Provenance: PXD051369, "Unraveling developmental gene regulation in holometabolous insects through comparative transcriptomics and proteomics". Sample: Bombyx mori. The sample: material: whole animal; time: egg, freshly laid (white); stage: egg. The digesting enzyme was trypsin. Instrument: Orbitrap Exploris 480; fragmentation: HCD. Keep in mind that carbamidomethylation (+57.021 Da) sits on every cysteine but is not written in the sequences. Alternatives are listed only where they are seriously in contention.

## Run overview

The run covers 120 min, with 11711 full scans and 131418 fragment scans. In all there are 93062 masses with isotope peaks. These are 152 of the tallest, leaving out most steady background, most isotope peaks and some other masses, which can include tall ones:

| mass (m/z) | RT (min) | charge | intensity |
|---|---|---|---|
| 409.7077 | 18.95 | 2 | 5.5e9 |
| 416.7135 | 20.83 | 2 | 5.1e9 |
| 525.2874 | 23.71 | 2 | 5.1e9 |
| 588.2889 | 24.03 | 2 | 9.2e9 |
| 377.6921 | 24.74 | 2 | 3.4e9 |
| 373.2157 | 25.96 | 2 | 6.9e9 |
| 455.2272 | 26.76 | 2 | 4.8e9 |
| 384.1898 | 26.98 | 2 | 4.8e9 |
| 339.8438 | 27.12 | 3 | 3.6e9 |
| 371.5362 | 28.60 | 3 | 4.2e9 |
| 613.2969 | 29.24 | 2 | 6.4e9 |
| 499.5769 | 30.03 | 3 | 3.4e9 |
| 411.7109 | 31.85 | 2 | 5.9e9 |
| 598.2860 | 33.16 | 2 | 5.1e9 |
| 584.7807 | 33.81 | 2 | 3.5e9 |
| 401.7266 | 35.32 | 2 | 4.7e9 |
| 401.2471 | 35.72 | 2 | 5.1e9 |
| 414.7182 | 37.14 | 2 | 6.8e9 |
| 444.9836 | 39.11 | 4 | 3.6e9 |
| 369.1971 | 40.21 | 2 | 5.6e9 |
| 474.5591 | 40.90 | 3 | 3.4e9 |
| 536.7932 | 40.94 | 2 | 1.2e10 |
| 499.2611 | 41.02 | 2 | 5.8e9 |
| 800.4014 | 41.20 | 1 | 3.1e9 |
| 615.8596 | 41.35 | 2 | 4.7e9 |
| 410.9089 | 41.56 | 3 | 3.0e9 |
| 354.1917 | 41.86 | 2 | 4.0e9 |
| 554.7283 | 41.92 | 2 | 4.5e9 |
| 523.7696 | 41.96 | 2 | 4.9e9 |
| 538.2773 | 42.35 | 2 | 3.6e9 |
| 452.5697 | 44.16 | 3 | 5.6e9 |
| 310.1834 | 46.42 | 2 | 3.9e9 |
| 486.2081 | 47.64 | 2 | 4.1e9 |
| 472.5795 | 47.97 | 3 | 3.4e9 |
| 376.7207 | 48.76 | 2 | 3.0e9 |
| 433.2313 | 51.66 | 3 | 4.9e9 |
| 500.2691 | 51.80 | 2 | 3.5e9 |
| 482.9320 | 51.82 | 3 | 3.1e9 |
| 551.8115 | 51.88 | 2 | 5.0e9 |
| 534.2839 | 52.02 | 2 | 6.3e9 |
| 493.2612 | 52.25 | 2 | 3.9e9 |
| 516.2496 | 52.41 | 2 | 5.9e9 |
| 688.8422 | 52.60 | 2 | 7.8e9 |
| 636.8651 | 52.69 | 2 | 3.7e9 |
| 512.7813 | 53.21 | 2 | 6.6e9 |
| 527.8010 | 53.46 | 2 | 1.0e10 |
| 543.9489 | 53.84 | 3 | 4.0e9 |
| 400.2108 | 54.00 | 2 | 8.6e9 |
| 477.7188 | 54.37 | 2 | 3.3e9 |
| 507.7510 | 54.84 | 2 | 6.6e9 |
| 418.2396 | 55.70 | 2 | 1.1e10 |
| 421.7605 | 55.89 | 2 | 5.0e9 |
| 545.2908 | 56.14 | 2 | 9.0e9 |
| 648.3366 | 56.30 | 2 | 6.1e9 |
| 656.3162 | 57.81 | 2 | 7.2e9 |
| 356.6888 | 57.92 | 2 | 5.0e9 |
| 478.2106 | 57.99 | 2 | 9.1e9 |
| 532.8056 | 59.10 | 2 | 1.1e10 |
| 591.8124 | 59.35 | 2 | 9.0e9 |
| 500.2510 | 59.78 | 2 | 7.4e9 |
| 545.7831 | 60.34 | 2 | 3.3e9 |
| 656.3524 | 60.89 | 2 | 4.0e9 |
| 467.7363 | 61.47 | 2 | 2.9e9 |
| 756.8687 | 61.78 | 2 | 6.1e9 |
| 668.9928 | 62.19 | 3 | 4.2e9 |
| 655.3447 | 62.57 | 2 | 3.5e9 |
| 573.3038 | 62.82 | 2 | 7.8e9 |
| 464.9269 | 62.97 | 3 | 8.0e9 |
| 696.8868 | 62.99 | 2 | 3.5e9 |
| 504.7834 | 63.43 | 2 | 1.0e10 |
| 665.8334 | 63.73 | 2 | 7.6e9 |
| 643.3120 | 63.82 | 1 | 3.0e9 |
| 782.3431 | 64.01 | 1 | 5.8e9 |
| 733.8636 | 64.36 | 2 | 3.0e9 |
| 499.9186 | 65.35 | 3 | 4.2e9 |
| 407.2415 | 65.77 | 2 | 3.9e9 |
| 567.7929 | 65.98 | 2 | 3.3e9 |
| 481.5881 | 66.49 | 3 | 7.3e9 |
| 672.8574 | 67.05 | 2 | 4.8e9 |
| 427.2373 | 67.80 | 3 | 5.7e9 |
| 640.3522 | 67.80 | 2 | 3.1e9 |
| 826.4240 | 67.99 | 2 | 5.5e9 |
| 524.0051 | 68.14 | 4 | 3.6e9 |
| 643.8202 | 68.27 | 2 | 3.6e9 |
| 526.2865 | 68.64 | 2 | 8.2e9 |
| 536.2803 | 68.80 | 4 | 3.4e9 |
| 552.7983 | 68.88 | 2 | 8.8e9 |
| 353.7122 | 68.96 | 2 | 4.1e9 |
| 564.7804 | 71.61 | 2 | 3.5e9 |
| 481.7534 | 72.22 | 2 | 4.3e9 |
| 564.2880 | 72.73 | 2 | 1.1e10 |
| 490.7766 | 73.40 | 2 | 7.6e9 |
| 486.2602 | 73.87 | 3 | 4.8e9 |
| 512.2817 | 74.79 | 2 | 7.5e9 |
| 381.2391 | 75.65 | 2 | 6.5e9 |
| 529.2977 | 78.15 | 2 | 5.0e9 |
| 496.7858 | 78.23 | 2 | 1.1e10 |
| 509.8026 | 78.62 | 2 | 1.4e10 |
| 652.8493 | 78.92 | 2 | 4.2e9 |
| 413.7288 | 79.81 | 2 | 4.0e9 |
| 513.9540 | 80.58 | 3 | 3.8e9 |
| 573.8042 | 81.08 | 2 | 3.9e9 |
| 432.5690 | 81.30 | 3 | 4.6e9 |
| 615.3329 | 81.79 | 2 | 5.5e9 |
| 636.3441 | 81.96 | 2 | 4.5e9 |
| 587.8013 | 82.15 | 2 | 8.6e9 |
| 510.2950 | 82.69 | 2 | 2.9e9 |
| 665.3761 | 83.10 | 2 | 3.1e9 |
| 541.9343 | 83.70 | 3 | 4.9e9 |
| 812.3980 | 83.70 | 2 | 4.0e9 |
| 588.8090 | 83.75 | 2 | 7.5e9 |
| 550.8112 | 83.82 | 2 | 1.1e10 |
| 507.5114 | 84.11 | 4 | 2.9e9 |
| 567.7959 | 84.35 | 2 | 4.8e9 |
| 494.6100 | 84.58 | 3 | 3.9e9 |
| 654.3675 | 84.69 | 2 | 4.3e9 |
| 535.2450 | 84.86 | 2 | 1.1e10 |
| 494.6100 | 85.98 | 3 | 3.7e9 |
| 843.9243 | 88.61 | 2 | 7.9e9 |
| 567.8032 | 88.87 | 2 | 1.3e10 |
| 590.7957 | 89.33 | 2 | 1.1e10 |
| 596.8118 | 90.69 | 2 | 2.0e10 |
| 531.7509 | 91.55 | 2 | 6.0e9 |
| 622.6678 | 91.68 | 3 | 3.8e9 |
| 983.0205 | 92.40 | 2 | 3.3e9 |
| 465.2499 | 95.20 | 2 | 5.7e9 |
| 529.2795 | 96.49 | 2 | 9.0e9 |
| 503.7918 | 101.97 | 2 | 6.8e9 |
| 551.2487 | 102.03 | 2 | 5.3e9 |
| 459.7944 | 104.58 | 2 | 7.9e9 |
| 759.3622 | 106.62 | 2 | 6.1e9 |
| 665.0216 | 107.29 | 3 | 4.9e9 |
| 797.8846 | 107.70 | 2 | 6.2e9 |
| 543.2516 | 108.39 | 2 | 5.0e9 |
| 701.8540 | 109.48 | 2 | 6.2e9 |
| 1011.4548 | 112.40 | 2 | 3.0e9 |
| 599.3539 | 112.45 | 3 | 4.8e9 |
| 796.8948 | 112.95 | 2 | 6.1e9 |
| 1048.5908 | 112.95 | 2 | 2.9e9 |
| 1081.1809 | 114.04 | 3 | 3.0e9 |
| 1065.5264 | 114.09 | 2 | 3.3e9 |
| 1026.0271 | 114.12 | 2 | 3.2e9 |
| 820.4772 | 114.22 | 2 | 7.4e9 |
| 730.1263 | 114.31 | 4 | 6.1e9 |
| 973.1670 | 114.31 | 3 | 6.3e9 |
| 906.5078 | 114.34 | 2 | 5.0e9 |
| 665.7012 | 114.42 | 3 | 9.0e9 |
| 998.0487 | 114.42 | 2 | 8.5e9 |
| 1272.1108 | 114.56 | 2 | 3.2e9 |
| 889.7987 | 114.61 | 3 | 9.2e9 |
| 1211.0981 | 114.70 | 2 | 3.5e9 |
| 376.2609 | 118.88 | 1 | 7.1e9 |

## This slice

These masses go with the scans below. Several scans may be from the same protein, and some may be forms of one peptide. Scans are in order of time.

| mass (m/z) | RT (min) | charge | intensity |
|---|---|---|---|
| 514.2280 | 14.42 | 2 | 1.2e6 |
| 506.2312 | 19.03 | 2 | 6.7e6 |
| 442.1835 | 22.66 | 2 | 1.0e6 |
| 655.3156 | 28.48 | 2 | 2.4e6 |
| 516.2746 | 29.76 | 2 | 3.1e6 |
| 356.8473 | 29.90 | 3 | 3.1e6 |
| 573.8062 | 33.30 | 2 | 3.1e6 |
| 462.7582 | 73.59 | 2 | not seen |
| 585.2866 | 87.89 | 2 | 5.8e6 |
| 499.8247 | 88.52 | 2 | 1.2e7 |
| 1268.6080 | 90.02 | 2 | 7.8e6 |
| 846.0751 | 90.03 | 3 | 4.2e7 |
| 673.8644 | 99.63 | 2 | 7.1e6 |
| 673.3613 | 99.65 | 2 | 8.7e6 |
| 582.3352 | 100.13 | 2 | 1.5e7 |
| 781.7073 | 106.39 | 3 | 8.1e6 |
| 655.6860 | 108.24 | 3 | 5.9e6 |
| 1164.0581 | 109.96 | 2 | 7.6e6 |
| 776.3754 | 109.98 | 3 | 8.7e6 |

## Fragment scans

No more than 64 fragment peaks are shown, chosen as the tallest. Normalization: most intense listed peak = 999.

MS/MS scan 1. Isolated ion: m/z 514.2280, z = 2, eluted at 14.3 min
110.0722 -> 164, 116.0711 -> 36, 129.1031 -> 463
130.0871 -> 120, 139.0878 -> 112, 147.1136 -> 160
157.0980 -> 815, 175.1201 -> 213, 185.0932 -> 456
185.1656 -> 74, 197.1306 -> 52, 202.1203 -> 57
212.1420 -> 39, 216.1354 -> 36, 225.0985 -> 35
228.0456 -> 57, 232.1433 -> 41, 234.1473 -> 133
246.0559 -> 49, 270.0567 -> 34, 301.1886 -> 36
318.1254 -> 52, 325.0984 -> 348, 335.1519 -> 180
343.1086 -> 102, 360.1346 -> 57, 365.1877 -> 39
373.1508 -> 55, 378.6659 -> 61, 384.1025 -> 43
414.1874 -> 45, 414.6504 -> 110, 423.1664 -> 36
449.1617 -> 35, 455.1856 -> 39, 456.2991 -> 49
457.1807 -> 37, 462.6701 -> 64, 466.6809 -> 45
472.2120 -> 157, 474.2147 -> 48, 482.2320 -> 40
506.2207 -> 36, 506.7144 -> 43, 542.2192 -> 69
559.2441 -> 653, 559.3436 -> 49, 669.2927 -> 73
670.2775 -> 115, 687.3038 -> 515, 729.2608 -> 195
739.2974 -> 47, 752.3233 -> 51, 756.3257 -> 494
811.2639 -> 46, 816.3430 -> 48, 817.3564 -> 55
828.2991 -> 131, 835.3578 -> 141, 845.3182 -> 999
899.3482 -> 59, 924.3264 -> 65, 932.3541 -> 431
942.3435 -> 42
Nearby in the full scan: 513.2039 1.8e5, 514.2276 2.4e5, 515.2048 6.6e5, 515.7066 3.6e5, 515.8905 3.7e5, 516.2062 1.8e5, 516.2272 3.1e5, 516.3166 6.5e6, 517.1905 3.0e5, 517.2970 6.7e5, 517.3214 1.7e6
Marked peaks: 147.1136 y1 +K, 234.1473 y2 +S, 365.1877 y3 +M, 752.3233 y6 +EEE, 899.3482 y7 +M(+15.99), 129.1031 y1-H2O, 130.0871 y1-NH3, 216.1354 y2-H2O, 835.3578 y7-CH4SO, 212.1420 b2-CH4SO, 482.2320 precursor-CH4SO^2
Suggested sequence: KM(+15.99)EEEMSK
Match confidence: probable, 90%
Source protein: Heat shock protein hsp21.4 (Hsp21.4, Q5R1P5)

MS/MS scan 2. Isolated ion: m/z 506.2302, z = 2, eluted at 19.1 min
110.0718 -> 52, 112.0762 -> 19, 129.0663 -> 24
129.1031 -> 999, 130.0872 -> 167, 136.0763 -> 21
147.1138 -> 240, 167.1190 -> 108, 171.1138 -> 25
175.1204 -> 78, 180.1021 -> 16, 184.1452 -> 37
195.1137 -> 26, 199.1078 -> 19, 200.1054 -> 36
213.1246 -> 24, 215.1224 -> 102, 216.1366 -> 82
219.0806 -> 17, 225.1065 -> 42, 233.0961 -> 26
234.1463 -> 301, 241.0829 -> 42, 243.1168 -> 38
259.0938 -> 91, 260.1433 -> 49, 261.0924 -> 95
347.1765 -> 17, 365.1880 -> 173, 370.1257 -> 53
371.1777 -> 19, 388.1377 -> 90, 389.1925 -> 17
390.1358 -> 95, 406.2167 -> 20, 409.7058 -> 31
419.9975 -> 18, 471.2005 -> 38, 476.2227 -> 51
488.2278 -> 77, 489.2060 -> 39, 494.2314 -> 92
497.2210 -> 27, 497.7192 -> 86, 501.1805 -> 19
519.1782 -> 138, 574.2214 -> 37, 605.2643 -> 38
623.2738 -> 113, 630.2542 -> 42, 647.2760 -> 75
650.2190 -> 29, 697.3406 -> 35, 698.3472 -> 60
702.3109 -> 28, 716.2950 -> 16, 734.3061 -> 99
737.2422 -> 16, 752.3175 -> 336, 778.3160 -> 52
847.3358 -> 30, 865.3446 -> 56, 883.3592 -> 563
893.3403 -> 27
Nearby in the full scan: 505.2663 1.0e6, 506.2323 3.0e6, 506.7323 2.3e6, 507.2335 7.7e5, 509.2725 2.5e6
Relative to scan 1, this peptide measures about 16.00 Da lighter. Recurring here: scan 1's y1, y2, y3 and y6. Moved by the same mass: that scan's y7 to 883.3592.
Marked peaks: 147.1138 y1 +K, 234.1463 y2 +S, 365.1880 y3 +M, 494.2314 y4 +E, 623.2738 y5 +E, 752.3175 y6 +E, 883.3592 y7 +M, 260.1433 b2 +KM, 647.2760 b5 +EEE, 778.3160 b6 +M, 865.3446 b7 +S, 129.1031 y1-H2O, 130.0872 y1-NH3, 216.1366 y2-H2O, 347.1765 y3-H2O, 476.2227 y4-H2O, 605.2643 y5-H2O, 734.3061 y6-H2O, 243.1168 b2-NH3, 371.1777 b3-H2O, 630.2542 b5-NH3, 847.3358 b7-H2O, 497.2210 precursor-H2O^2, 497.7192 precursor-NH3^2, 219.0806 internal-MS, 233.0961 internal-ME-CO, 241.0829 internal-EE-H2O, 259.0938 internal-EE, 261.0924 internal-ME, 370.1257 internal-EEE-H2O, 388.1377 internal-EEE, 390.1358 internal-MEE, 519.1782 internal-MEEE
Suggested sequence: KMEEEMSK
Match confidence: secure, 99%
Source protein: Heat shock protein hsp21.4 (Hsp21.4, Q5R1P5)

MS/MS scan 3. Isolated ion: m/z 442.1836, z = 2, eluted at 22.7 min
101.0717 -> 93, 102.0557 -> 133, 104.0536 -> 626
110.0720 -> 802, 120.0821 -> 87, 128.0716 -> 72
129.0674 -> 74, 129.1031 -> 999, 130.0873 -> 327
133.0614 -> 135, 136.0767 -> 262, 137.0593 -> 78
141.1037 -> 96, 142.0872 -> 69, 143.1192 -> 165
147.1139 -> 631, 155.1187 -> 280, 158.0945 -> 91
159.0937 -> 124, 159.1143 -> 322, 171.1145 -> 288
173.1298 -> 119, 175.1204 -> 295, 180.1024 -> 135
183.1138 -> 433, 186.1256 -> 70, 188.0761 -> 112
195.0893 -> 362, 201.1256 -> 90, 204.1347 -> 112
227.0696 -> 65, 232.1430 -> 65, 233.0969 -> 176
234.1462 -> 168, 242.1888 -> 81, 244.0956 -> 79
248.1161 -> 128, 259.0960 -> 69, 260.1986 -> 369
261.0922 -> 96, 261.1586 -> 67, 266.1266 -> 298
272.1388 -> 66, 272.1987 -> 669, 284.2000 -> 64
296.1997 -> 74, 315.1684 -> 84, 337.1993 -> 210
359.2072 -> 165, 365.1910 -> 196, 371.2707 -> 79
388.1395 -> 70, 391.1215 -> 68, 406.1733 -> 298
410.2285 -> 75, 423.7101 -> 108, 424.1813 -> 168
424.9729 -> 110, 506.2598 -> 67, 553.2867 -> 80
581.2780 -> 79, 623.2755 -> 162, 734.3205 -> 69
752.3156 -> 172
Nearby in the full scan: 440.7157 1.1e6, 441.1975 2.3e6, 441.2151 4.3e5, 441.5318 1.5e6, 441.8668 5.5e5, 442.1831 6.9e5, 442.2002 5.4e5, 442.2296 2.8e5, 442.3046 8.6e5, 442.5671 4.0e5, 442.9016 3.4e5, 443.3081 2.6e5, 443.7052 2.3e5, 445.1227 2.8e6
Compared with scan 2, the neutral mass is about 128.09 Da lighter. Recurring here: that scan's y1, y2, y3, y5 and y6.
Marked peaks: 147.1139 y1 +K, 234.1462 y2 +S, 365.1910 y3 +M, 623.2755 y5 +EE, 752.3156 y6 +E, 261.0922 b2 +ME, 129.1031 y1-H2O, 130.0873 y1-NH3, 233.0969 a2, 388.1395 internal-EEE, 102.0557 immonium E, 104.0536 immonium M
Suggested sequence: MEEEMSK
Match confidence: secure, 98%
Source protein: Heat shock protein hsp21.4 (Hsp21.4, Q5R1P5)

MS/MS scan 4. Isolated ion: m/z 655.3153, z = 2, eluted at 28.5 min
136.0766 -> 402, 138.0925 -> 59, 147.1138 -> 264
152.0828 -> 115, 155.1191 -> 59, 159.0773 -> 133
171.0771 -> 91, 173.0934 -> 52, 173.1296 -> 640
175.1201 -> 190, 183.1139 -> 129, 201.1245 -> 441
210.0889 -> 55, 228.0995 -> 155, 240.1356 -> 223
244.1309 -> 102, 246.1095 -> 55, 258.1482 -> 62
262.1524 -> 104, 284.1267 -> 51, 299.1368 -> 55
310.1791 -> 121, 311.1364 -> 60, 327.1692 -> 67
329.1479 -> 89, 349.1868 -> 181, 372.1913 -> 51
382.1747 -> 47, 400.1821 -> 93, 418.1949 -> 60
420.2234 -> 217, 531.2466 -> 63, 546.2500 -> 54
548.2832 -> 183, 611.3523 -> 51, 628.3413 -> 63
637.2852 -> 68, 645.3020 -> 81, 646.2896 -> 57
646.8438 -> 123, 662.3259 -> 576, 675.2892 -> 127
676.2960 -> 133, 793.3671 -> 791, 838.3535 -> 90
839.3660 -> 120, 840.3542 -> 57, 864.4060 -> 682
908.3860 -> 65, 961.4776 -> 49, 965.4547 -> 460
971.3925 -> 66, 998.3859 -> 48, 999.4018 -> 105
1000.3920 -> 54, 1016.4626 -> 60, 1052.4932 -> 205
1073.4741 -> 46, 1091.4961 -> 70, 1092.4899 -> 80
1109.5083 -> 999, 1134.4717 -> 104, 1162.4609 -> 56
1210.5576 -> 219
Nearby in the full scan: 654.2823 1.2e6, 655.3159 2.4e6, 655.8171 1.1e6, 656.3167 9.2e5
Marked peaks: 175.1201 y1 +R, 262.1524 y2 +S, 349.1868 y3 +S, 420.2234 y4 +A, 548.2832 y5 +Q, 662.3259 y6 +N, 793.3671 y7 +M, 864.4060 y8 +A, 965.4547 y9 +T, 1052.4932 y10 +S, 1109.5083 y11 +G, 1210.5576 y12 +T, 201.1245 b2 +VT, 258.1482 b3 +G, 645.3020 y6-NH3, 1091.4961 y11-H2O, 1092.4899 y11-NH3, 546.2500 y11-H2O^2, 183.1139 b2-H2O, 240.1356 b3-H2O, 327.1692 b4-H2O, 173.1296 a2, 159.0773 internal-TG, 173.0934 internal-TA, 228.0995 internal-TGS-H2O, 246.1095 internal-TGS
Suggested sequence: VTGSTAMNQASSR
Match confidence: secure, 99%
Source protein: Kinesin motor domain-containing protein (A0A8R2HP16)

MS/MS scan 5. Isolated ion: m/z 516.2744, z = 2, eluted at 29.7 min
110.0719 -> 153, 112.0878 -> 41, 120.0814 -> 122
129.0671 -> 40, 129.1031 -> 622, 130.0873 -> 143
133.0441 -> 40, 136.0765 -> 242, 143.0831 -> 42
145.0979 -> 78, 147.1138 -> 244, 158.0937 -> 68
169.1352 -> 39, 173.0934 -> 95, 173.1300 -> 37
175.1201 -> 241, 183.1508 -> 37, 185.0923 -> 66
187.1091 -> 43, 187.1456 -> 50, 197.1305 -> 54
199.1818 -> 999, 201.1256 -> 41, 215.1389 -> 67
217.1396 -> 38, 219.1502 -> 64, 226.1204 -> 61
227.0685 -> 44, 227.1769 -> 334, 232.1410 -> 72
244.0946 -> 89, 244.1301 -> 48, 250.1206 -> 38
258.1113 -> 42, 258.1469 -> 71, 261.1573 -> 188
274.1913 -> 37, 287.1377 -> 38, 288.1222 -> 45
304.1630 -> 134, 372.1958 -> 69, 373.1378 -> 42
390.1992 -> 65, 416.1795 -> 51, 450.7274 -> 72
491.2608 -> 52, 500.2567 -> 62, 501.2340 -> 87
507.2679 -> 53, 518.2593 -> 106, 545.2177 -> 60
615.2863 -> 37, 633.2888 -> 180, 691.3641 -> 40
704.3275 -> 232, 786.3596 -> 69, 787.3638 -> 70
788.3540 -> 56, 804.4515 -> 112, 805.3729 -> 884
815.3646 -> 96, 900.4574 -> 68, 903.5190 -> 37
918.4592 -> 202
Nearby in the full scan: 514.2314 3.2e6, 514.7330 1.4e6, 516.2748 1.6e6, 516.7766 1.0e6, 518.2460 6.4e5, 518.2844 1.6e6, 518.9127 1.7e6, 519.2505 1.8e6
Marked peaks: 147.1138 y1 +K, 261.1573 y2 +N, 390.1992 y3 +E, 518.2593 y4 +Q, 633.2888 y5 +D, 704.3275 y6 +A, 805.3729 y7 +T, 918.4592 y8 +L, 227.1769 b2 +IL, 129.1031 y1-H2O, 130.0873 y1-NH3, 244.1301 y2-NH3, 501.2340 y4-NH3, 787.3638 y7-H2O, 788.3540 y7-NH3, 450.7274 y8-H2O^2, 199.1818 a2, 507.2679 precursor-H2O^2, 145.0979 internal-TA-CO, 173.0934 internal-TA, 187.1456 internal-LT-CO, 197.1305 internal-LT-H2O, 215.1389 internal-LT, 244.0946 internal-DQ, 258.1113 internal-QE, 288.1222 internal-TAD, 373.1378 internal-DQE, 416.1795 internal-TADQ
Suggested sequence: ILTADQENK
Match confidence: secure, 99%
Source protein: Kinesin motor domain-containing protein (A0A8R2HP16)

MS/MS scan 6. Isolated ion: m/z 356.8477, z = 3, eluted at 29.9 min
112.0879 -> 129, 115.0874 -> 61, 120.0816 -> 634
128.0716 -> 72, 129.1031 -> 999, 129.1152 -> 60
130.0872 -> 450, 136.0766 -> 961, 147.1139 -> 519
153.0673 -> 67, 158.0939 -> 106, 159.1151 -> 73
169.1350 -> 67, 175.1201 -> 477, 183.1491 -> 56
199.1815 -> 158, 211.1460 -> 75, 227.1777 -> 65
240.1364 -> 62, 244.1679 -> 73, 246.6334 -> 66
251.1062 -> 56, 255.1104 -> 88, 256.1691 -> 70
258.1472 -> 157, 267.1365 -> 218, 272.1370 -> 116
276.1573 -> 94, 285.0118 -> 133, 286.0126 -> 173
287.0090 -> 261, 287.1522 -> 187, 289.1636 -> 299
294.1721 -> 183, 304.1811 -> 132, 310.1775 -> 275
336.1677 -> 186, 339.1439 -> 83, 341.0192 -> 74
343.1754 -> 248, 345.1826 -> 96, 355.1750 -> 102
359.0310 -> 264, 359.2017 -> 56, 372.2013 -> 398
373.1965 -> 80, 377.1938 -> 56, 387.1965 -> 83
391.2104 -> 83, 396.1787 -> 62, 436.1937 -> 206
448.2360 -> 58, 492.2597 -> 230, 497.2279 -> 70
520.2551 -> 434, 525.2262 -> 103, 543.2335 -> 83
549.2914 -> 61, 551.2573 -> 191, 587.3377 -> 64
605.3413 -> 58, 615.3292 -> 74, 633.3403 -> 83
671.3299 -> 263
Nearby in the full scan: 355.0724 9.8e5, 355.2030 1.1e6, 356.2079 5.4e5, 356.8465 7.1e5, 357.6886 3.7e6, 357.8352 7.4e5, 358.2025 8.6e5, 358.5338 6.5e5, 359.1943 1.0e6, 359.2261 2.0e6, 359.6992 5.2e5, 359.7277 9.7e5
Marked peaks: 175.1201 y1 +R, 289.1636 y2 +N, 549.2914 y4 +LM(+15.99), 304.1811 b2 +FR, 391.2104 b3 +S, 520.2551 b4 +E, 633.3403 b5 +L, 158.0939 y1-NH3, 272.1370 y2-NH3, 372.2013 y3-CH4SO, 287.1522 b2-NH3, 373.1965 b3-H2O, 615.3292 b5-H2O, 492.2597 a4, 605.3413 a5, 112.0879 immonium R-NH3, 120.0816 immonium F, 129.1152 immonium R
Suggested sequence: FRSELM(+15.99)NR
Match confidence: secure, 99%
Source protein: Heat shock protein hsp21.4 (Hsp21.4, Q5R1P5)

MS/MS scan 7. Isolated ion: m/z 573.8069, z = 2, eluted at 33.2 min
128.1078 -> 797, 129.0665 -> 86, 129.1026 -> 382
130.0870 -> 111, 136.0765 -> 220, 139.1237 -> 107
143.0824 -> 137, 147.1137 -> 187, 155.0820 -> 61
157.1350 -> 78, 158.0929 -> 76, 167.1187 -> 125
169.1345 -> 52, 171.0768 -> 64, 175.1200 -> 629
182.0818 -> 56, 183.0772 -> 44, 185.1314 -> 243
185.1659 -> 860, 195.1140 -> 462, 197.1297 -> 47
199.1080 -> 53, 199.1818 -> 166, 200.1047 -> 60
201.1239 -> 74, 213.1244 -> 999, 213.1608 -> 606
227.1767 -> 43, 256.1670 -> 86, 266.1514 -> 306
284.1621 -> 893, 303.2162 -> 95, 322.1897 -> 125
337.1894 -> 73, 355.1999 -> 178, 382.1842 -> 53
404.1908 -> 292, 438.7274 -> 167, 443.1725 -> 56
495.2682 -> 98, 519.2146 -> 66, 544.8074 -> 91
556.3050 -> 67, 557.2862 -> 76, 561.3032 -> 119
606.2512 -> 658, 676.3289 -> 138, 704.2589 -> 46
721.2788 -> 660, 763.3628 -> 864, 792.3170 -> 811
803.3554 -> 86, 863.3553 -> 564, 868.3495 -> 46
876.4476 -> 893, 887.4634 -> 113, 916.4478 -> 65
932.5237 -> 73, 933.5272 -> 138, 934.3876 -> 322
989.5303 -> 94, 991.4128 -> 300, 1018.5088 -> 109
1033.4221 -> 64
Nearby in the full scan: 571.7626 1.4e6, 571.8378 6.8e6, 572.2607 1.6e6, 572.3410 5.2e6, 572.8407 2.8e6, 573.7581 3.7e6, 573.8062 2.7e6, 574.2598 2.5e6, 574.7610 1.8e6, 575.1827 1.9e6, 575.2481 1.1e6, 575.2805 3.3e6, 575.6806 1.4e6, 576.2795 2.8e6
Marked peaks: 175.1200 y1 +R, 887.4634 y8, 1018.5088 y9 +M, 158.0929 y1-NH3
Suggested sequence: KMEEAVAVNR
Match confidence: uncertain, 45%
Source protein: Kinesin motor domain-containing protein (A0A8R2HP16), if the peptide is right

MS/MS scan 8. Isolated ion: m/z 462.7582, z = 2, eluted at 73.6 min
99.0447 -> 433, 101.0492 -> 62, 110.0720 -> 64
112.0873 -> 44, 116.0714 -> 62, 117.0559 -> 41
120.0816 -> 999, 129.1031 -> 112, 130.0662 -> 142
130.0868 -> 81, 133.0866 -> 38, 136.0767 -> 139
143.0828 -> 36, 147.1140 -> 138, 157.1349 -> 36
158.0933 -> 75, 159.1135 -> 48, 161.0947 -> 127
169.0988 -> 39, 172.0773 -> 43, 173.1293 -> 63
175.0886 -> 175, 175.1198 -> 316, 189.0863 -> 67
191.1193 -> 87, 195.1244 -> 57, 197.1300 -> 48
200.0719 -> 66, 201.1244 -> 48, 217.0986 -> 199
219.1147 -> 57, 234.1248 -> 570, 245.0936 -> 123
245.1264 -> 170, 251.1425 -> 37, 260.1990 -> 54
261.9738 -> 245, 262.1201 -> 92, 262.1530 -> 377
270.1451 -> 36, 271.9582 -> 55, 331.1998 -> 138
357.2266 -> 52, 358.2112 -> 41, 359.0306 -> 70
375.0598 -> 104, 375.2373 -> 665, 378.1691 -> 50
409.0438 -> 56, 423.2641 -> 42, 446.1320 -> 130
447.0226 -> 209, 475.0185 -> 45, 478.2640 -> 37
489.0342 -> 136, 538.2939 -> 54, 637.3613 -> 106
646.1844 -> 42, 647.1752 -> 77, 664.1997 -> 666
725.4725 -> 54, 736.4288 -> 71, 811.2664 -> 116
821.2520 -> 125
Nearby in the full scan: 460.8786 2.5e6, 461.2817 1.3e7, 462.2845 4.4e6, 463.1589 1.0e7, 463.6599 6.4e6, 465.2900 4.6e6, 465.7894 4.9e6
Marked peaks: 147.1140 y1 +K, 260.1990 y2 +L, 423.2641 y3 +Y, 538.2939 y4 +D, 637.3613 y5 +V, 736.4288 y6 +V, 189.0863 b2 +TS, 129.1031 y1-H2O, 130.0868 y1-NH3, 270.1451 b3-H2O, 161.0947 a2, 136.0767 immonium Y
Suggested sequence: TSVVDYLK
Match confidence: probable, 90%
Source protein: Kinesin motor domain-containing protein (A0A8R2HP16)

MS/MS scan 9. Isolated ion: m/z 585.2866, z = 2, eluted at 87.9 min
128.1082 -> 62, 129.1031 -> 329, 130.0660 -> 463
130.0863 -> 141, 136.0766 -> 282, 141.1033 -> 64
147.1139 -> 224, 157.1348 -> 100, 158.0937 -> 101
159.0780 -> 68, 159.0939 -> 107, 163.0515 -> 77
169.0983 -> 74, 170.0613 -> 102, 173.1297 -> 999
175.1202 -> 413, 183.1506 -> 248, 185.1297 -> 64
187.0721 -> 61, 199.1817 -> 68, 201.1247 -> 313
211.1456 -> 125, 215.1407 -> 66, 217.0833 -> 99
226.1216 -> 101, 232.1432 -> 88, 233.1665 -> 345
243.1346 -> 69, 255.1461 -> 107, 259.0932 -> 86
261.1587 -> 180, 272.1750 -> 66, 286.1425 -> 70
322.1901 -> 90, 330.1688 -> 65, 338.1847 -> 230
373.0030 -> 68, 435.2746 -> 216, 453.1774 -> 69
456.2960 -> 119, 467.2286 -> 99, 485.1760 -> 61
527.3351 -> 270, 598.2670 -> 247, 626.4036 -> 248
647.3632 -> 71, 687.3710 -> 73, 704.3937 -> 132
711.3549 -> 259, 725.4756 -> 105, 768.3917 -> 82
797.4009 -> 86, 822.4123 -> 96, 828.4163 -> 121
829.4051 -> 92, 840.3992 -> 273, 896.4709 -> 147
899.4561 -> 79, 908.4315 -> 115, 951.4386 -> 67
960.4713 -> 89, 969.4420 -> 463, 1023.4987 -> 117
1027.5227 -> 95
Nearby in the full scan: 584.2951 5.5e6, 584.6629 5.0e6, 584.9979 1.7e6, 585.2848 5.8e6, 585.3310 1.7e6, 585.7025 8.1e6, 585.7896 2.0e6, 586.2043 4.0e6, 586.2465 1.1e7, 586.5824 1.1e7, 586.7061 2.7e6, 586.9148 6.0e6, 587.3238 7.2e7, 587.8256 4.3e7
Marked peaks: 175.1202 y1 +R, 338.1847 y2 +Y, 467.2286 y3 +E, 598.2670 y4 +M, 711.3549 y5 +L, 840.3992 y6 +E, 969.4420 y7 +E, 201.1247 b2 +SL, 330.1688 b3 +E, 158.0937 y1-NH3, 951.4386 y7-H2O, 173.1297 a2, 136.0766 immonium Y
Suggested sequence: SLEELMEYR
Match confidence: probable, 90%
Source protein: Kinesin motor domain-containing protein (A0A8R2HP16)

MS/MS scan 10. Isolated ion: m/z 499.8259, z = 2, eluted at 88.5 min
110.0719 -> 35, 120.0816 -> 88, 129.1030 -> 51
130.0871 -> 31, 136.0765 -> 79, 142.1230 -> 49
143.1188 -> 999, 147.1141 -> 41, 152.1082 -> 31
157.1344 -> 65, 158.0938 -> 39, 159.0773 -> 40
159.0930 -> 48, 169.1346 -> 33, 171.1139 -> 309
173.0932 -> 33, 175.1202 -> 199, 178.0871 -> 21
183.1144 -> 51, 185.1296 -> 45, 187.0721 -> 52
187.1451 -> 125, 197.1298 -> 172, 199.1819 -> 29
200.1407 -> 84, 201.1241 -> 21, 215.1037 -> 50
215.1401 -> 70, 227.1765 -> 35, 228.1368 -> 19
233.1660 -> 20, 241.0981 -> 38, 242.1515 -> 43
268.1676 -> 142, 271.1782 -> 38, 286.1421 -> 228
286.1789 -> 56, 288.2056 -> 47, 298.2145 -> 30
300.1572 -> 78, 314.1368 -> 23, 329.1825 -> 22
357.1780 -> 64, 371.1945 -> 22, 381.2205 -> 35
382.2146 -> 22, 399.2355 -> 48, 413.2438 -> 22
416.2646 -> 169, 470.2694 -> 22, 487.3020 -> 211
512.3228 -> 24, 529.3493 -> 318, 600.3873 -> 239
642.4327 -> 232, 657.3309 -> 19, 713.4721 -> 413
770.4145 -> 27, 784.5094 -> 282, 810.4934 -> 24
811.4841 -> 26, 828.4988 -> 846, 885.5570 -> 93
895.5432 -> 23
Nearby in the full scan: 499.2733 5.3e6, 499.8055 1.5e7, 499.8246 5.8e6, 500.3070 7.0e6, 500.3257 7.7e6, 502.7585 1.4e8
Marked peaks: 175.1202 y1 +R, 416.2646 y3 +LQ, 487.3020 y4 +A, 600.3873 y5 +L, 713.4721 y6 +L, 784.5094 y7 +A, 885.5570 y8 +T, 215.1401 b2 +LT, 286.1789 b3 +A, 158.0938 y1-NH3, 399.2355 y3-NH3, 197.1298 b2-H2O, 268.1676 b3-H2O, 187.1451 a2, 298.2145 internal-ALL
Suggested sequence: LTALLALQR
Match confidence: probable, 85%
Other candidates: LTALLAQLR, outside chance, 10%
Source protein: Kinesin motor domain-containing protein (A0A8R2HP16)
Probable co-eluting peptide: AVDALLQLR, 2+, precursor 499.81. Ions: 171.1139 b2, 286.1421 b3, 288.2056 y2, 357.1780 b4, 529.3493 y4, 642.4327 y5, 828.4988 y7

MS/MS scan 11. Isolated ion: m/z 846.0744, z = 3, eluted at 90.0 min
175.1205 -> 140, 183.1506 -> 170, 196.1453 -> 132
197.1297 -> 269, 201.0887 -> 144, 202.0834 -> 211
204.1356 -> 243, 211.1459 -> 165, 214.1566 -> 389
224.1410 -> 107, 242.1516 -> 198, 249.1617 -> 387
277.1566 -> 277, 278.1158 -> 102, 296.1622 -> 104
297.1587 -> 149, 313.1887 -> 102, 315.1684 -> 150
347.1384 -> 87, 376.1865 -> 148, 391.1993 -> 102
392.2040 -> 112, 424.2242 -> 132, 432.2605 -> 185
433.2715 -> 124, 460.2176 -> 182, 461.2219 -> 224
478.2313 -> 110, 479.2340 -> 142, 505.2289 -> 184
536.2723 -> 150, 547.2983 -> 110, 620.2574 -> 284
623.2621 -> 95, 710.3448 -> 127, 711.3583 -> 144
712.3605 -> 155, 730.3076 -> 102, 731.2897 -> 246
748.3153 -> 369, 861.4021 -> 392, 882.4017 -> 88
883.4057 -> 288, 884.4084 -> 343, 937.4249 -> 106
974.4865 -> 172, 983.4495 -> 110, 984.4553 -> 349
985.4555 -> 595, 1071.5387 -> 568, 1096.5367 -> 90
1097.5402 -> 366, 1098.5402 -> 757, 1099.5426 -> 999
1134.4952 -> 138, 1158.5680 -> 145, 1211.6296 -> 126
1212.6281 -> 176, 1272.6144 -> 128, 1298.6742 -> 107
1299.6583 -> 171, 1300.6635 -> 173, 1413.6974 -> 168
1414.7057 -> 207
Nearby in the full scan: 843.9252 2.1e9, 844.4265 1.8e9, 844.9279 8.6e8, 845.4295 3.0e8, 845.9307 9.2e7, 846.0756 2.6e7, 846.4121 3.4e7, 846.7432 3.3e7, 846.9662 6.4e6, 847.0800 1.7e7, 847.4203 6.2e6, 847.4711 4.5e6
Marked peaks: 204.1356 y2 +GK, 376.1865 y4 +GD, 505.2289 y5 +E, 620.2574 y6 +D, 748.3153 y7 +Q, 861.4021 y8 +I, 974.4865 y9 +L, 1071.5387 y10 +P, 536.2723 y10^2, 1158.5680 y11 +S, 1272.6144 y12 +N, 242.1516 b2 +QL, 313.1887 b3 +A, 730.3076 y7-H2O, 731.2897 y7-NH3, 479.2340 y9-NH3^2, 224.1410 b2-H2O, 296.1622 b3-NH3, 424.2242 b4-H2O, 1134.4952 b10-NH3, 214.1566 a2, 297.1587 internal-SLN-H2O, 315.1684 internal-SLN, 623.2621 internal-PSHWD
Suggested sequence: QLAEPSHWDSLNSPLIQDEGDGK
Match confidence: secure, 99%
Source protein: Heat shock protein hsp21.4 (Hsp21.4, Q5R1P5)

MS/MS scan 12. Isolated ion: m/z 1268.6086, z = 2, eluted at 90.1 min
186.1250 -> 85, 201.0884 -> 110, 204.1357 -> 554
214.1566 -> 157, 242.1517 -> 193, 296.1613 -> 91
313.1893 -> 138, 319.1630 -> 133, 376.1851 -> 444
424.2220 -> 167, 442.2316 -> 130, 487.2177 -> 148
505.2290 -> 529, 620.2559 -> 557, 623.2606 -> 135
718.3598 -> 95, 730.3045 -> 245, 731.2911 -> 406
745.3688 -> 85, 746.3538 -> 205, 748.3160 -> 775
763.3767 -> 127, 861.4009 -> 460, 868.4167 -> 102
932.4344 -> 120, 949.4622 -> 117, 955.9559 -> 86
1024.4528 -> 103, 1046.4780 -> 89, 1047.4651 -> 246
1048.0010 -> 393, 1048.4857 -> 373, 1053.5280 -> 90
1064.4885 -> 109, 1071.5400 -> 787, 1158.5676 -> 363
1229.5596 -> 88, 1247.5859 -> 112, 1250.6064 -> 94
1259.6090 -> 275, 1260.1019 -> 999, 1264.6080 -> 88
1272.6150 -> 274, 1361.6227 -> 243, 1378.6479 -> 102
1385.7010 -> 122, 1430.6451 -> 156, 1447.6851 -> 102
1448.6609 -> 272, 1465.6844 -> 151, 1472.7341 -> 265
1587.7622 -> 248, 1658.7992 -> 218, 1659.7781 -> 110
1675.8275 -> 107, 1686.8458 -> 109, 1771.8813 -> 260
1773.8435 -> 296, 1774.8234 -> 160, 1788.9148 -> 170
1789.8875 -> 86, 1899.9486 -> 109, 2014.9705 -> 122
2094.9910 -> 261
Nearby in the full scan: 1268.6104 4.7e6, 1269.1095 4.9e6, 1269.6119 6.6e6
Same neutral mass as scan 11, at another charge and at about the same time. Recurring here: that scan's y4, y5, y6, y7, y8, y10, y11 and y12.
Marked peaks: 204.1357 y2 +GK, 319.1630 y3 +D, 376.1851 y4 +G, 505.2290 y5 +E, 620.2559 y6 +D, 748.3160 y7 +Q, 861.4009 y8 +I, 1071.5400 y10 +PL, 1158.5676 y11 +S, 1272.6150 y12 +N, 1385.7010 y13 +L, 1472.7341 y14 +S, 1587.7622 y15 +D, 1773.8435 y16 +W, 955.9559 y17^2 +H, 2094.9910 y19 +PS, 1048.0010 y19^2, 242.1517 b2 +QL, 313.1893 b3 +A, 442.2316 b4 +E, 763.3767 b7 +PSH, 949.4622 b8 +W, 1064.4885 b9 +D, 1264.6080 b11 +SL, 1378.6479 b12 +N, 1465.6844 b13 +S, 1675.8275 b15 +PL, 1788.9148 b16 +I, 186.1250 y2-H2O, 487.2177 y5-H2O, 730.3045 y7-H2O, 731.2911 y7-NH3, 1053.5280 y10-H2O, 296.1613 b3-NH3, 424.2220 b4-H2O, 745.3688 b7-H2O, 746.3538 b7-NH3, 932.4344 b8-NH3, 1046.4780 b9-H2O, 1047.4651 b9-NH3, 1247.5859 b11-NH3, 1361.6227 b12-NH3, 1448.6609 b13-NH3, 1658.7992 b15-NH3, 1771.8813 b16-NH3, 1899.9486 b17-NH3, 2014.9705 b18-NH3, 214.1566 a2, 1259.6090 precursor-H2O^2, 1260.1019 precursor-NH3^2, 201.0884 internal-AE, 623.2606 internal-PSHWD
Suggested sequence: QLAEPSHWDSLNSPLIQDEGDGK
Match confidence: secure, 99%
Source protein: Heat shock protein hsp21.4 (Hsp21.4, Q5R1P5)

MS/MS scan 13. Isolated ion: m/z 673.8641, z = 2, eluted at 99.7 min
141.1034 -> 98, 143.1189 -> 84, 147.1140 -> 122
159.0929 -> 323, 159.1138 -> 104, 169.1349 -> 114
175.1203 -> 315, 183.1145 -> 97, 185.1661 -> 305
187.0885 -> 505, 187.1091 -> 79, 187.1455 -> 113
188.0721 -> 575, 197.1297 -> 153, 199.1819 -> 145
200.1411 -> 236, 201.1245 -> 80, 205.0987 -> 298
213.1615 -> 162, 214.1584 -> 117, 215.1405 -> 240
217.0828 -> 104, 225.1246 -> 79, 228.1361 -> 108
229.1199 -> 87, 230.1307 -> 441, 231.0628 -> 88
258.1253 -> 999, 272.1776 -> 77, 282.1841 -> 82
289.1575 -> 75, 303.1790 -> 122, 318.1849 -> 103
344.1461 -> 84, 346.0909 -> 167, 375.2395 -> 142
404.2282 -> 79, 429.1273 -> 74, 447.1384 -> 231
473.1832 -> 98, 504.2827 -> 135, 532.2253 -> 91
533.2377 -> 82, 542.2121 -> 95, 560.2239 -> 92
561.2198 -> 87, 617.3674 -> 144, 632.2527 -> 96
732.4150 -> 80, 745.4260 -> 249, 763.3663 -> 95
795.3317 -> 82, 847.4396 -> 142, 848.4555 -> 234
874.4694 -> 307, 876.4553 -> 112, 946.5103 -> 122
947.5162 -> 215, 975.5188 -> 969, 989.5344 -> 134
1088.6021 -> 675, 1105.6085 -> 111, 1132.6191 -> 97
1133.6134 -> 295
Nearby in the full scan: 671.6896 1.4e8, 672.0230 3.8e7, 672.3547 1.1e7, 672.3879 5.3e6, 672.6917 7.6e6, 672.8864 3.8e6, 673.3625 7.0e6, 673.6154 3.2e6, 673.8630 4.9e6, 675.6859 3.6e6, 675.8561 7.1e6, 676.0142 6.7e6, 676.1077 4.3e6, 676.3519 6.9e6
Marked peaks: 175.1203 y1 +R, 375.2395 y3 +SL, 504.2827 y4 +E, 617.3674 y5 +I, 745.4260 y6 +Q, 874.4694 y7 +E, 975.5188 y8 +T, 1088.6021 y9 +I, 258.1253 b2 +AW, 230.1307 a2, 159.0929 immonium W
Suggested sequence: AWITEQIESLR isolated at M+1
Match confidence: secure, 99%
Source protein: Kinesin motor domain-containing protein (A0A8R2HP16)

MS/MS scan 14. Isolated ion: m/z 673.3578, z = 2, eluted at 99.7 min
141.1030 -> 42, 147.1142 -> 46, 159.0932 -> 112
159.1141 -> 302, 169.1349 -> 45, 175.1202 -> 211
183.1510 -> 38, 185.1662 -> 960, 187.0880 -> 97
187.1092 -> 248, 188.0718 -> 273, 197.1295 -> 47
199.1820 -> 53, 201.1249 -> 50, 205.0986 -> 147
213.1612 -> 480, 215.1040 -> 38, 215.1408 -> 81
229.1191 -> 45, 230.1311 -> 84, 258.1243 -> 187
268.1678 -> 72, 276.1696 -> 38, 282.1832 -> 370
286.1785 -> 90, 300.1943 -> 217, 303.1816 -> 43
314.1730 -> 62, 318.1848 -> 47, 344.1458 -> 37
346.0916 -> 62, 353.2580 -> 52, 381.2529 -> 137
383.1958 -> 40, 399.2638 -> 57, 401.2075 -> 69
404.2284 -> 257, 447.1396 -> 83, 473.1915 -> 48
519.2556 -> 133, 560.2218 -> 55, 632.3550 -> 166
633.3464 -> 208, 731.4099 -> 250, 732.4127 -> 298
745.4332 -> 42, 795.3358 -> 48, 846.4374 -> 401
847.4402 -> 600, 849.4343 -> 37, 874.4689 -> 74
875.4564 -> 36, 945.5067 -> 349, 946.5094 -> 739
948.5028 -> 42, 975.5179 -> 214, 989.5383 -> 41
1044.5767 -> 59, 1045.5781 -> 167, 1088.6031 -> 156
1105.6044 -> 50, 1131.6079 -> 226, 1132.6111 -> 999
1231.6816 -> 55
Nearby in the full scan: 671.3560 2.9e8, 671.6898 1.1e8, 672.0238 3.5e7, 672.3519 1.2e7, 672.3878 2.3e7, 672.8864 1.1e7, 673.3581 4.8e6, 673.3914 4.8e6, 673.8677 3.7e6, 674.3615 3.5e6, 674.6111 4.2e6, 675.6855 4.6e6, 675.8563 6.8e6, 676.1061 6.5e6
Marked peaks: 175.1202 y1 +R, 745.4332 y6, 874.4689 y7 +E, 975.5179 y8 +T, 1088.6031 y9 +I, 258.1243 b2 +AW, 230.1311 a2, 159.0932 immonium W
Suggested sequence: AWITEQIESLR
Match confidence: uncertain, 50%
Source protein: Kinesin motor domain-containing protein (A0A8R2HP16), if the peptide is right
Probable co-eluting peptide: LVSVVDVIDQTR, 2+, precursor 672.39. Ions: 213.1612 b2, 276.1696 y2, 300.1943 b3, 399.2638 b4, 404.2284 y3, 519.2556 y4, 731.4099 y6, 846.4374 y7, 945.5067 y8, 1044.5767 y9, 1131.6079 y10

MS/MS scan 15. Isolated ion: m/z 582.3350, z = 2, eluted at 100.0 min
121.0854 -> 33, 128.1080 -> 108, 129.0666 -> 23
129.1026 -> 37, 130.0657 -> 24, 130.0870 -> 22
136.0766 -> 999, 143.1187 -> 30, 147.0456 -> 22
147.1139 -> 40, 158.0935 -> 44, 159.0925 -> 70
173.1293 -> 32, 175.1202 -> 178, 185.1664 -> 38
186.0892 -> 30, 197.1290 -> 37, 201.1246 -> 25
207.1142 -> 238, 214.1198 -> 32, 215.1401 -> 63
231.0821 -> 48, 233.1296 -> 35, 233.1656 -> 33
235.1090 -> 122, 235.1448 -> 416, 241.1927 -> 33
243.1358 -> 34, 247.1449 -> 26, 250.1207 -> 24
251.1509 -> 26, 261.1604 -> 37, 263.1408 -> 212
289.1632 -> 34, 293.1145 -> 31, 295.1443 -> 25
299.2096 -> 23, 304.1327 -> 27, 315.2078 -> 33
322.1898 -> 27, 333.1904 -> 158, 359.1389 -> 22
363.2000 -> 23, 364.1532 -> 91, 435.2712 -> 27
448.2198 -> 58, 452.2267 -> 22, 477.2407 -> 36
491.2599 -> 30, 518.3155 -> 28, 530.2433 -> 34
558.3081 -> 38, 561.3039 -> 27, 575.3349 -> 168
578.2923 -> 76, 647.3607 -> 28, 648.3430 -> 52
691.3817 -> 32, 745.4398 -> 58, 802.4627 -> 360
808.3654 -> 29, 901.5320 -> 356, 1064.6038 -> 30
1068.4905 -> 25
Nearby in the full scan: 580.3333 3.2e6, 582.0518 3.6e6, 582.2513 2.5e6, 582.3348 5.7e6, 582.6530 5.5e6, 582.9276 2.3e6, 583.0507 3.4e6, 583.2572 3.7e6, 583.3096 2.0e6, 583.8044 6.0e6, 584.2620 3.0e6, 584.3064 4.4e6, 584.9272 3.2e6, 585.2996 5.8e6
Marked peaks: 175.1202 y1 +R, 575.3349 y5, 745.4398 y7 +GL, 802.4627 y8 +G, 901.5320 y9 +V, 1064.6038 y10 +Y, 263.1408 b2 +VY, 158.0935 y1-NH3, 558.3081 y5-NH3, 235.1448 a2, 214.1198 internal-VGG, 136.0766 immonium Y
Suggested sequence: VYVGGLPFGVR
Match confidence: secure, 99%
Source protein: RRM domain-containing protein (733142, A0A8R2C8W0)

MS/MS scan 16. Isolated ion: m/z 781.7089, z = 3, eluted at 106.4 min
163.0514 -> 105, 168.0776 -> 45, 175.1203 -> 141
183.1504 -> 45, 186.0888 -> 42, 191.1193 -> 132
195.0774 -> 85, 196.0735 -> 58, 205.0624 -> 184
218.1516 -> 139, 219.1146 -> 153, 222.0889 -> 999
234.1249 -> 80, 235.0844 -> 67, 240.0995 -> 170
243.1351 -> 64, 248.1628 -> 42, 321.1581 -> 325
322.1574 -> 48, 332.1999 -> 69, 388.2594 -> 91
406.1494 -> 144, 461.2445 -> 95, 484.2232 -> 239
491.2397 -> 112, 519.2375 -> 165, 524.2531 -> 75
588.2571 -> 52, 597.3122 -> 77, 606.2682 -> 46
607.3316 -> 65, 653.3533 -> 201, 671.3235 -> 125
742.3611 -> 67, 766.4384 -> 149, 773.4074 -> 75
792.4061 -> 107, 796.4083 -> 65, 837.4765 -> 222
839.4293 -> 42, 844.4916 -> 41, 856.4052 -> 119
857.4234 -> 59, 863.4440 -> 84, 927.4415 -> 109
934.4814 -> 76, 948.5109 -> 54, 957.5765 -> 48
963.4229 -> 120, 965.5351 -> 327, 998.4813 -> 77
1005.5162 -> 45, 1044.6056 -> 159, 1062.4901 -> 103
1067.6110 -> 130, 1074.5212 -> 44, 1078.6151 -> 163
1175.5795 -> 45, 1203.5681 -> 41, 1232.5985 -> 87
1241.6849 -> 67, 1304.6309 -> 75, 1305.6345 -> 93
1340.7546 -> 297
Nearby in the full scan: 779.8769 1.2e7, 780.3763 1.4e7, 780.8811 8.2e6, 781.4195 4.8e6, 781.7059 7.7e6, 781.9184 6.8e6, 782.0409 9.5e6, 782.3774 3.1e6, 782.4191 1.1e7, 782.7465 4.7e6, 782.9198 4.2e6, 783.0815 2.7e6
Marked peaks: 175.1203 y1 +R, 524.2531 y4 +TM(+15.99)T, 671.3235 y5 +F, 742.3611 y6 +A, 856.4052 y7 +N, 927.4415 y8 +A, 998.4813 y9 +A, 219.1146 b2 +AF, 332.1999 b3 +I, 461.2445 b4 +E, 1074.5212 b10, 1203.5681 b11 +E, 792.4061 y7-CH4SO, 863.4440 y8-CH4SO, 934.4814 y9-CH4SO, 1005.5162 y10-CH4SO, 191.1193 a2
Suggested sequence: AFIEINEEGAEAAAANAFTM(+15.99)TR
Match confidence: secure, 99%
Source protein: Antitrypsin (P22922)

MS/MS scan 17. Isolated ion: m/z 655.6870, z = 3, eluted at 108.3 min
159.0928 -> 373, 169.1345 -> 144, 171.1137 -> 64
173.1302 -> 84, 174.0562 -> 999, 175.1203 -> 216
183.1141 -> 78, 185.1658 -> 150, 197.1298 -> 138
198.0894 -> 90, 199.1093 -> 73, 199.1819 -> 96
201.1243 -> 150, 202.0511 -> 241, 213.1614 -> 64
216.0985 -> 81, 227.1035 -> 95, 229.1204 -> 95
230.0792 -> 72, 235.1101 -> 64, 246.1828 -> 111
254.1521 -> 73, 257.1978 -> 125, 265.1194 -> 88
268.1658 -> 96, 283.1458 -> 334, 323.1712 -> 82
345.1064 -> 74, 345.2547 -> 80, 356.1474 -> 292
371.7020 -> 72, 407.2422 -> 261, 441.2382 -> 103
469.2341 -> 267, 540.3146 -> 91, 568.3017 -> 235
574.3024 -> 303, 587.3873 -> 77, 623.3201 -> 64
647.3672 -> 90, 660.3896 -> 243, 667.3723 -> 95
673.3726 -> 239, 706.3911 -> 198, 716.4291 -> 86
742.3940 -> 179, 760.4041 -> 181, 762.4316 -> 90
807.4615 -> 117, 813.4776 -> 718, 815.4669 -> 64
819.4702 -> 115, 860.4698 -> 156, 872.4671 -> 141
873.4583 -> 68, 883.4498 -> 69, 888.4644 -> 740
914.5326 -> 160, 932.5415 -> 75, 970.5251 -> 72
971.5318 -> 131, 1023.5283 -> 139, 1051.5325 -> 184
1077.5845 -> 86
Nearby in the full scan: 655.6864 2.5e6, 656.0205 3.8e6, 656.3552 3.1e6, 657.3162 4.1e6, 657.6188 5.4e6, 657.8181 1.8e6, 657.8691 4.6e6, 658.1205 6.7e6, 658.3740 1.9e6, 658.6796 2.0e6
Marked peaks: 246.1828 y2 +VK, 345.2547 y3 +V, 173.1302 y3^2, 587.3873 y5 +EI, 716.4291 y6 +E, 813.4776 y7 +P, 407.2422 y7^2, 914.5326 y8 +T, 1077.5845 y9 +Y, 574.3024 b4, 673.3726 b5 +V, 760.4041 b6 +S, 888.4644 b7 +Q, 1051.5325 b8 +Y, 742.3940 b6-H2O, 371.7020 b6-H2O^2, 860.4698 a7, 1023.5283 a8, 356.1474 internal-PEE, 469.2341 internal-PEEI, 568.3017 internal-PEEIV, 667.3723 internal-PEEIVV
Suggested sequence: (+42.01)-LRFDVSQYTPEEIVVK
Match confidence: favoured, 75%
Source protein: Heat shock protein hsp21.4 (Hsp21.4, Q5R1P5), if the peptide is right

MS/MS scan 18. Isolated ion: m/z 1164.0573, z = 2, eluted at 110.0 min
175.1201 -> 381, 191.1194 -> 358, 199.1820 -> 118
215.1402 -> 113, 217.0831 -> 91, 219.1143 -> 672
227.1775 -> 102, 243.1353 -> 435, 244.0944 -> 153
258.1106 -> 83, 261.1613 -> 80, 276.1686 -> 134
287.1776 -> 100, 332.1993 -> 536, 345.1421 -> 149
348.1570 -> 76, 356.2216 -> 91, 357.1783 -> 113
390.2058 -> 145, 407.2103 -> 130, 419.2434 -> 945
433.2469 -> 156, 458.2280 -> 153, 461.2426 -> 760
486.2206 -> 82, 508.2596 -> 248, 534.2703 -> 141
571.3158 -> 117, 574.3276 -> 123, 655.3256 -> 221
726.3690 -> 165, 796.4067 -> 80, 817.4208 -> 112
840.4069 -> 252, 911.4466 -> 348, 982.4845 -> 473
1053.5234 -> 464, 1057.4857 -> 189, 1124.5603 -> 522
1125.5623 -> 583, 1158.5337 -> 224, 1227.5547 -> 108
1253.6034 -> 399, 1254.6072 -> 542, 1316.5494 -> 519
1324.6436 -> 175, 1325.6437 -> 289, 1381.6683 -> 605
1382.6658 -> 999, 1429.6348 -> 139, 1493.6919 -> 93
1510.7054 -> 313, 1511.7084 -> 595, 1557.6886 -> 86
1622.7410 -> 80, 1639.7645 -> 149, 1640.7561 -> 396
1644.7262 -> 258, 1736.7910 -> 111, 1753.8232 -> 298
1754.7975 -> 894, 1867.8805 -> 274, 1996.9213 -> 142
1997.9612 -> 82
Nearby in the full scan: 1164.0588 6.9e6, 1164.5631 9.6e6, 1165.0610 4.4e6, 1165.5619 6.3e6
Against scan 16, this peptide measures about 16.00 Da lighter. Recurring here: scan 16's b2, b3, b4 and y1. Shifted by that mass: that scan's y4 to 508.2596, y5 to 655.3256, y6 to 726.3690, y7 to 840.4069, y8 to 911.4466.
Marked peaks: 175.1201 y1 +R, 276.1686 y2 +T, 407.2103 y3 +M, 508.2596 y4 +T, 655.3256 y5 +F, 726.3690 y6 +A, 840.4069 y7 +N, 911.4466 y8 +A, 982.4845 y9 +A, 1053.5234 y10 +A, 1124.5603 y11 +A, 1253.6034 y12 +E, 1324.6436 y13 +A, 1381.6683 y14 +G, 1510.7054 y15 +E, 1639.7645 y16 +E, 219.1143 b2 +AF, 332.1993 b3 +I, 461.2426 b4 +E, 574.3276 b5 +I, 817.4208 b7 +NE, 1493.6919 y15-NH3, 1057.4857 b10-NH3, 191.1194 a2, 433.2469 a4, 215.1402 internal-IE-CO, 243.1353 internal-IE, 244.0944 internal-NE, 258.1106 internal-EGA, 261.1613 internal-FI, 356.2216 internal-IEI, 357.1783 internal-EIN, 390.2058 internal-FIE, 486.2206 internal-EINE, 1125.5623 y11 M+1, 1254.6072 y12 M+1, 1382.6658 y14 M+1
Suggested sequence: AFIEINEEGAEAAAANAFTMTR
Match confidence: secure, 99%
Source protein: Antitrypsin (P22922)

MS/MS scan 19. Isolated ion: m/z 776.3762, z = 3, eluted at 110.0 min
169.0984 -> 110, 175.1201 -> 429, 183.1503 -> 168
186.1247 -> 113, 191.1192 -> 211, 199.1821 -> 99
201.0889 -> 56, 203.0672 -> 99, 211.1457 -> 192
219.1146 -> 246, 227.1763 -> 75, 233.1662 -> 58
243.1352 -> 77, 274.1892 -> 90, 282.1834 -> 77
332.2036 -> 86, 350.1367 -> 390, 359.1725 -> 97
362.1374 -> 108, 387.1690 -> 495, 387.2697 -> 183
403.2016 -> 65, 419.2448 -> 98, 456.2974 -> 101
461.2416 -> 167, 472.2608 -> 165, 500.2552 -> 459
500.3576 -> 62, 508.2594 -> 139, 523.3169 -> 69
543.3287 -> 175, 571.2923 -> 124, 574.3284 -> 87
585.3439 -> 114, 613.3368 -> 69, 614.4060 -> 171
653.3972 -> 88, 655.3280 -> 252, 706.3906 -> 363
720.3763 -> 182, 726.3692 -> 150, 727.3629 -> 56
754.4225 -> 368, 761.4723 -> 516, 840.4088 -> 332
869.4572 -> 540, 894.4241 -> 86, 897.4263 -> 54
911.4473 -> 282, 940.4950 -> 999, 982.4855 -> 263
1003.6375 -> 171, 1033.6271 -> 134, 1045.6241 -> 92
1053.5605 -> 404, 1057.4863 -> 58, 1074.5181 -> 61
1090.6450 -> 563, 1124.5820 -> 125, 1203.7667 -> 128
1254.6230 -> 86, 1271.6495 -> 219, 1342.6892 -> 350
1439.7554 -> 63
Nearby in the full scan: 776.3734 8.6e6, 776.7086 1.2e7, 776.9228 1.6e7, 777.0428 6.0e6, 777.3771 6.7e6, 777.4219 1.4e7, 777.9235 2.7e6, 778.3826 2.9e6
Same neutral mass as scan 18, in a different charge state and at about the same time. The peaks in common include scan 18's b5, y1, y4, y5, y6, y7, y8 and y9.
Marked peaks: 175.1201 y1 +R, 508.2594 y4 +TMT, 655.3280 y5 +F, 726.3692 y6 +A, 840.4088 y7 +N, 911.4473 y8 +A, 982.4855 y9 +A, 219.1146 b2 +AF, 461.2416 b4 +IE, 574.3284 b5 +I, 1074.5181 b10, 894.4241 y8-NH3, 1057.4863 b10-NH3, 191.1192 a2
Suggested sequence: AFIEINEEGAEAAAANAFTMTR
Match confidence: secure, 99%
Source protein: Antitrypsin (P22922)

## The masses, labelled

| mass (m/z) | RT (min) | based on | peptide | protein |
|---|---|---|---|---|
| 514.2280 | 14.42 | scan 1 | KM(+15.99)EEEMSK | Hsp21.4 |
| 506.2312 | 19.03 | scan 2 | KMEEEMSK | Hsp21.4 |
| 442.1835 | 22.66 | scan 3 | MEEEMSK | Hsp21.4 |
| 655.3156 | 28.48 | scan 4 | VTGSTAMNQASSR | Kinesin motor domain-containing protein (A0A8R2HP16) |
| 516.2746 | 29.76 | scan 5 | ILTADQENK | Kinesin motor domain-containing protein (A0A8R2HP16) |
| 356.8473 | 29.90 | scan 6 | FRSELM(+15.99)NR | Hsp21.4 |
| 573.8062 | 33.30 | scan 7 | KMEEAVAVNR (only a guess) | Kinesin motor domain-containing protein (A0A8R2HP16), if the peptide is right |
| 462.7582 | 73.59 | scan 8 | TSVVDYLK | Kinesin motor domain-containing protein (A0A8R2HP16) |
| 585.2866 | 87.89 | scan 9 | SLEELMEYR | Kinesin motor domain-containing protein (A0A8R2HP16) |
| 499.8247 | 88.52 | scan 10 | LTALLALQR | Kinesin motor domain-containing protein (A0A8R2HP16) |
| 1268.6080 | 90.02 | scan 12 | QLAEPSHWDSLNSPLIQDEGDGK | Hsp21.4 |
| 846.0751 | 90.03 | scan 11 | QLAEPSHWDSLNSPLIQDEGDGK | Hsp21.4 |
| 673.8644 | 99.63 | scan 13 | AWITEQIESLR isolated at M+1 | Kinesin motor domain-containing protein (A0A8R2HP16) |
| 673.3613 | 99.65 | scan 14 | AWITEQIESLR (uncertain) | Kinesin motor domain-containing protein (A0A8R2HP16), if the peptide is right |
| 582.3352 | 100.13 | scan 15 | VYVGGLPFGVR | RRM domain-containing protein (A0A8R2C8W0) |
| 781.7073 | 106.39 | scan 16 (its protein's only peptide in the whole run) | AFIEINEEGAEAAAANAFTM(+15.99)TR | Antitrypsin (P22922) (rests on one peptide) |
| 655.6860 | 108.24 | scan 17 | (+42.01)-LRFDVSQYTPEEIVVK (uncertain) | Hsp21.4, if the peptide is right |
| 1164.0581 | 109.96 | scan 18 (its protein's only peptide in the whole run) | AFIEINEEGAEAAAANAFTMTR | Antitrypsin (P22922) (rests on one peptide) |
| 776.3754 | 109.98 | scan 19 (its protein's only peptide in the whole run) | AFIEINEEGAEAAAANAFTMTR | Antitrypsin (P22922) (rests on one peptide) |

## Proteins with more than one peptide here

- Scans 1, 2, 3, 6, 11 and 12: 4 peptides of Heat shock protein hsp21.4 (Hsp21.4, Q5R1P5). These scans cover residues 37-52 and 75-97 of its 187 residues. Scan 17 may belong here too.
- Scans 4, 5, 8, 9, 10 and 13: 6 peptides of Kinesin motor domain-containing protein (A0A8R2HP16). These scans cover residues 202-214, 463-470, 764-783, 816-824 and 904-912 of its 1204 residues. Scans 7 and 14 may belong here too.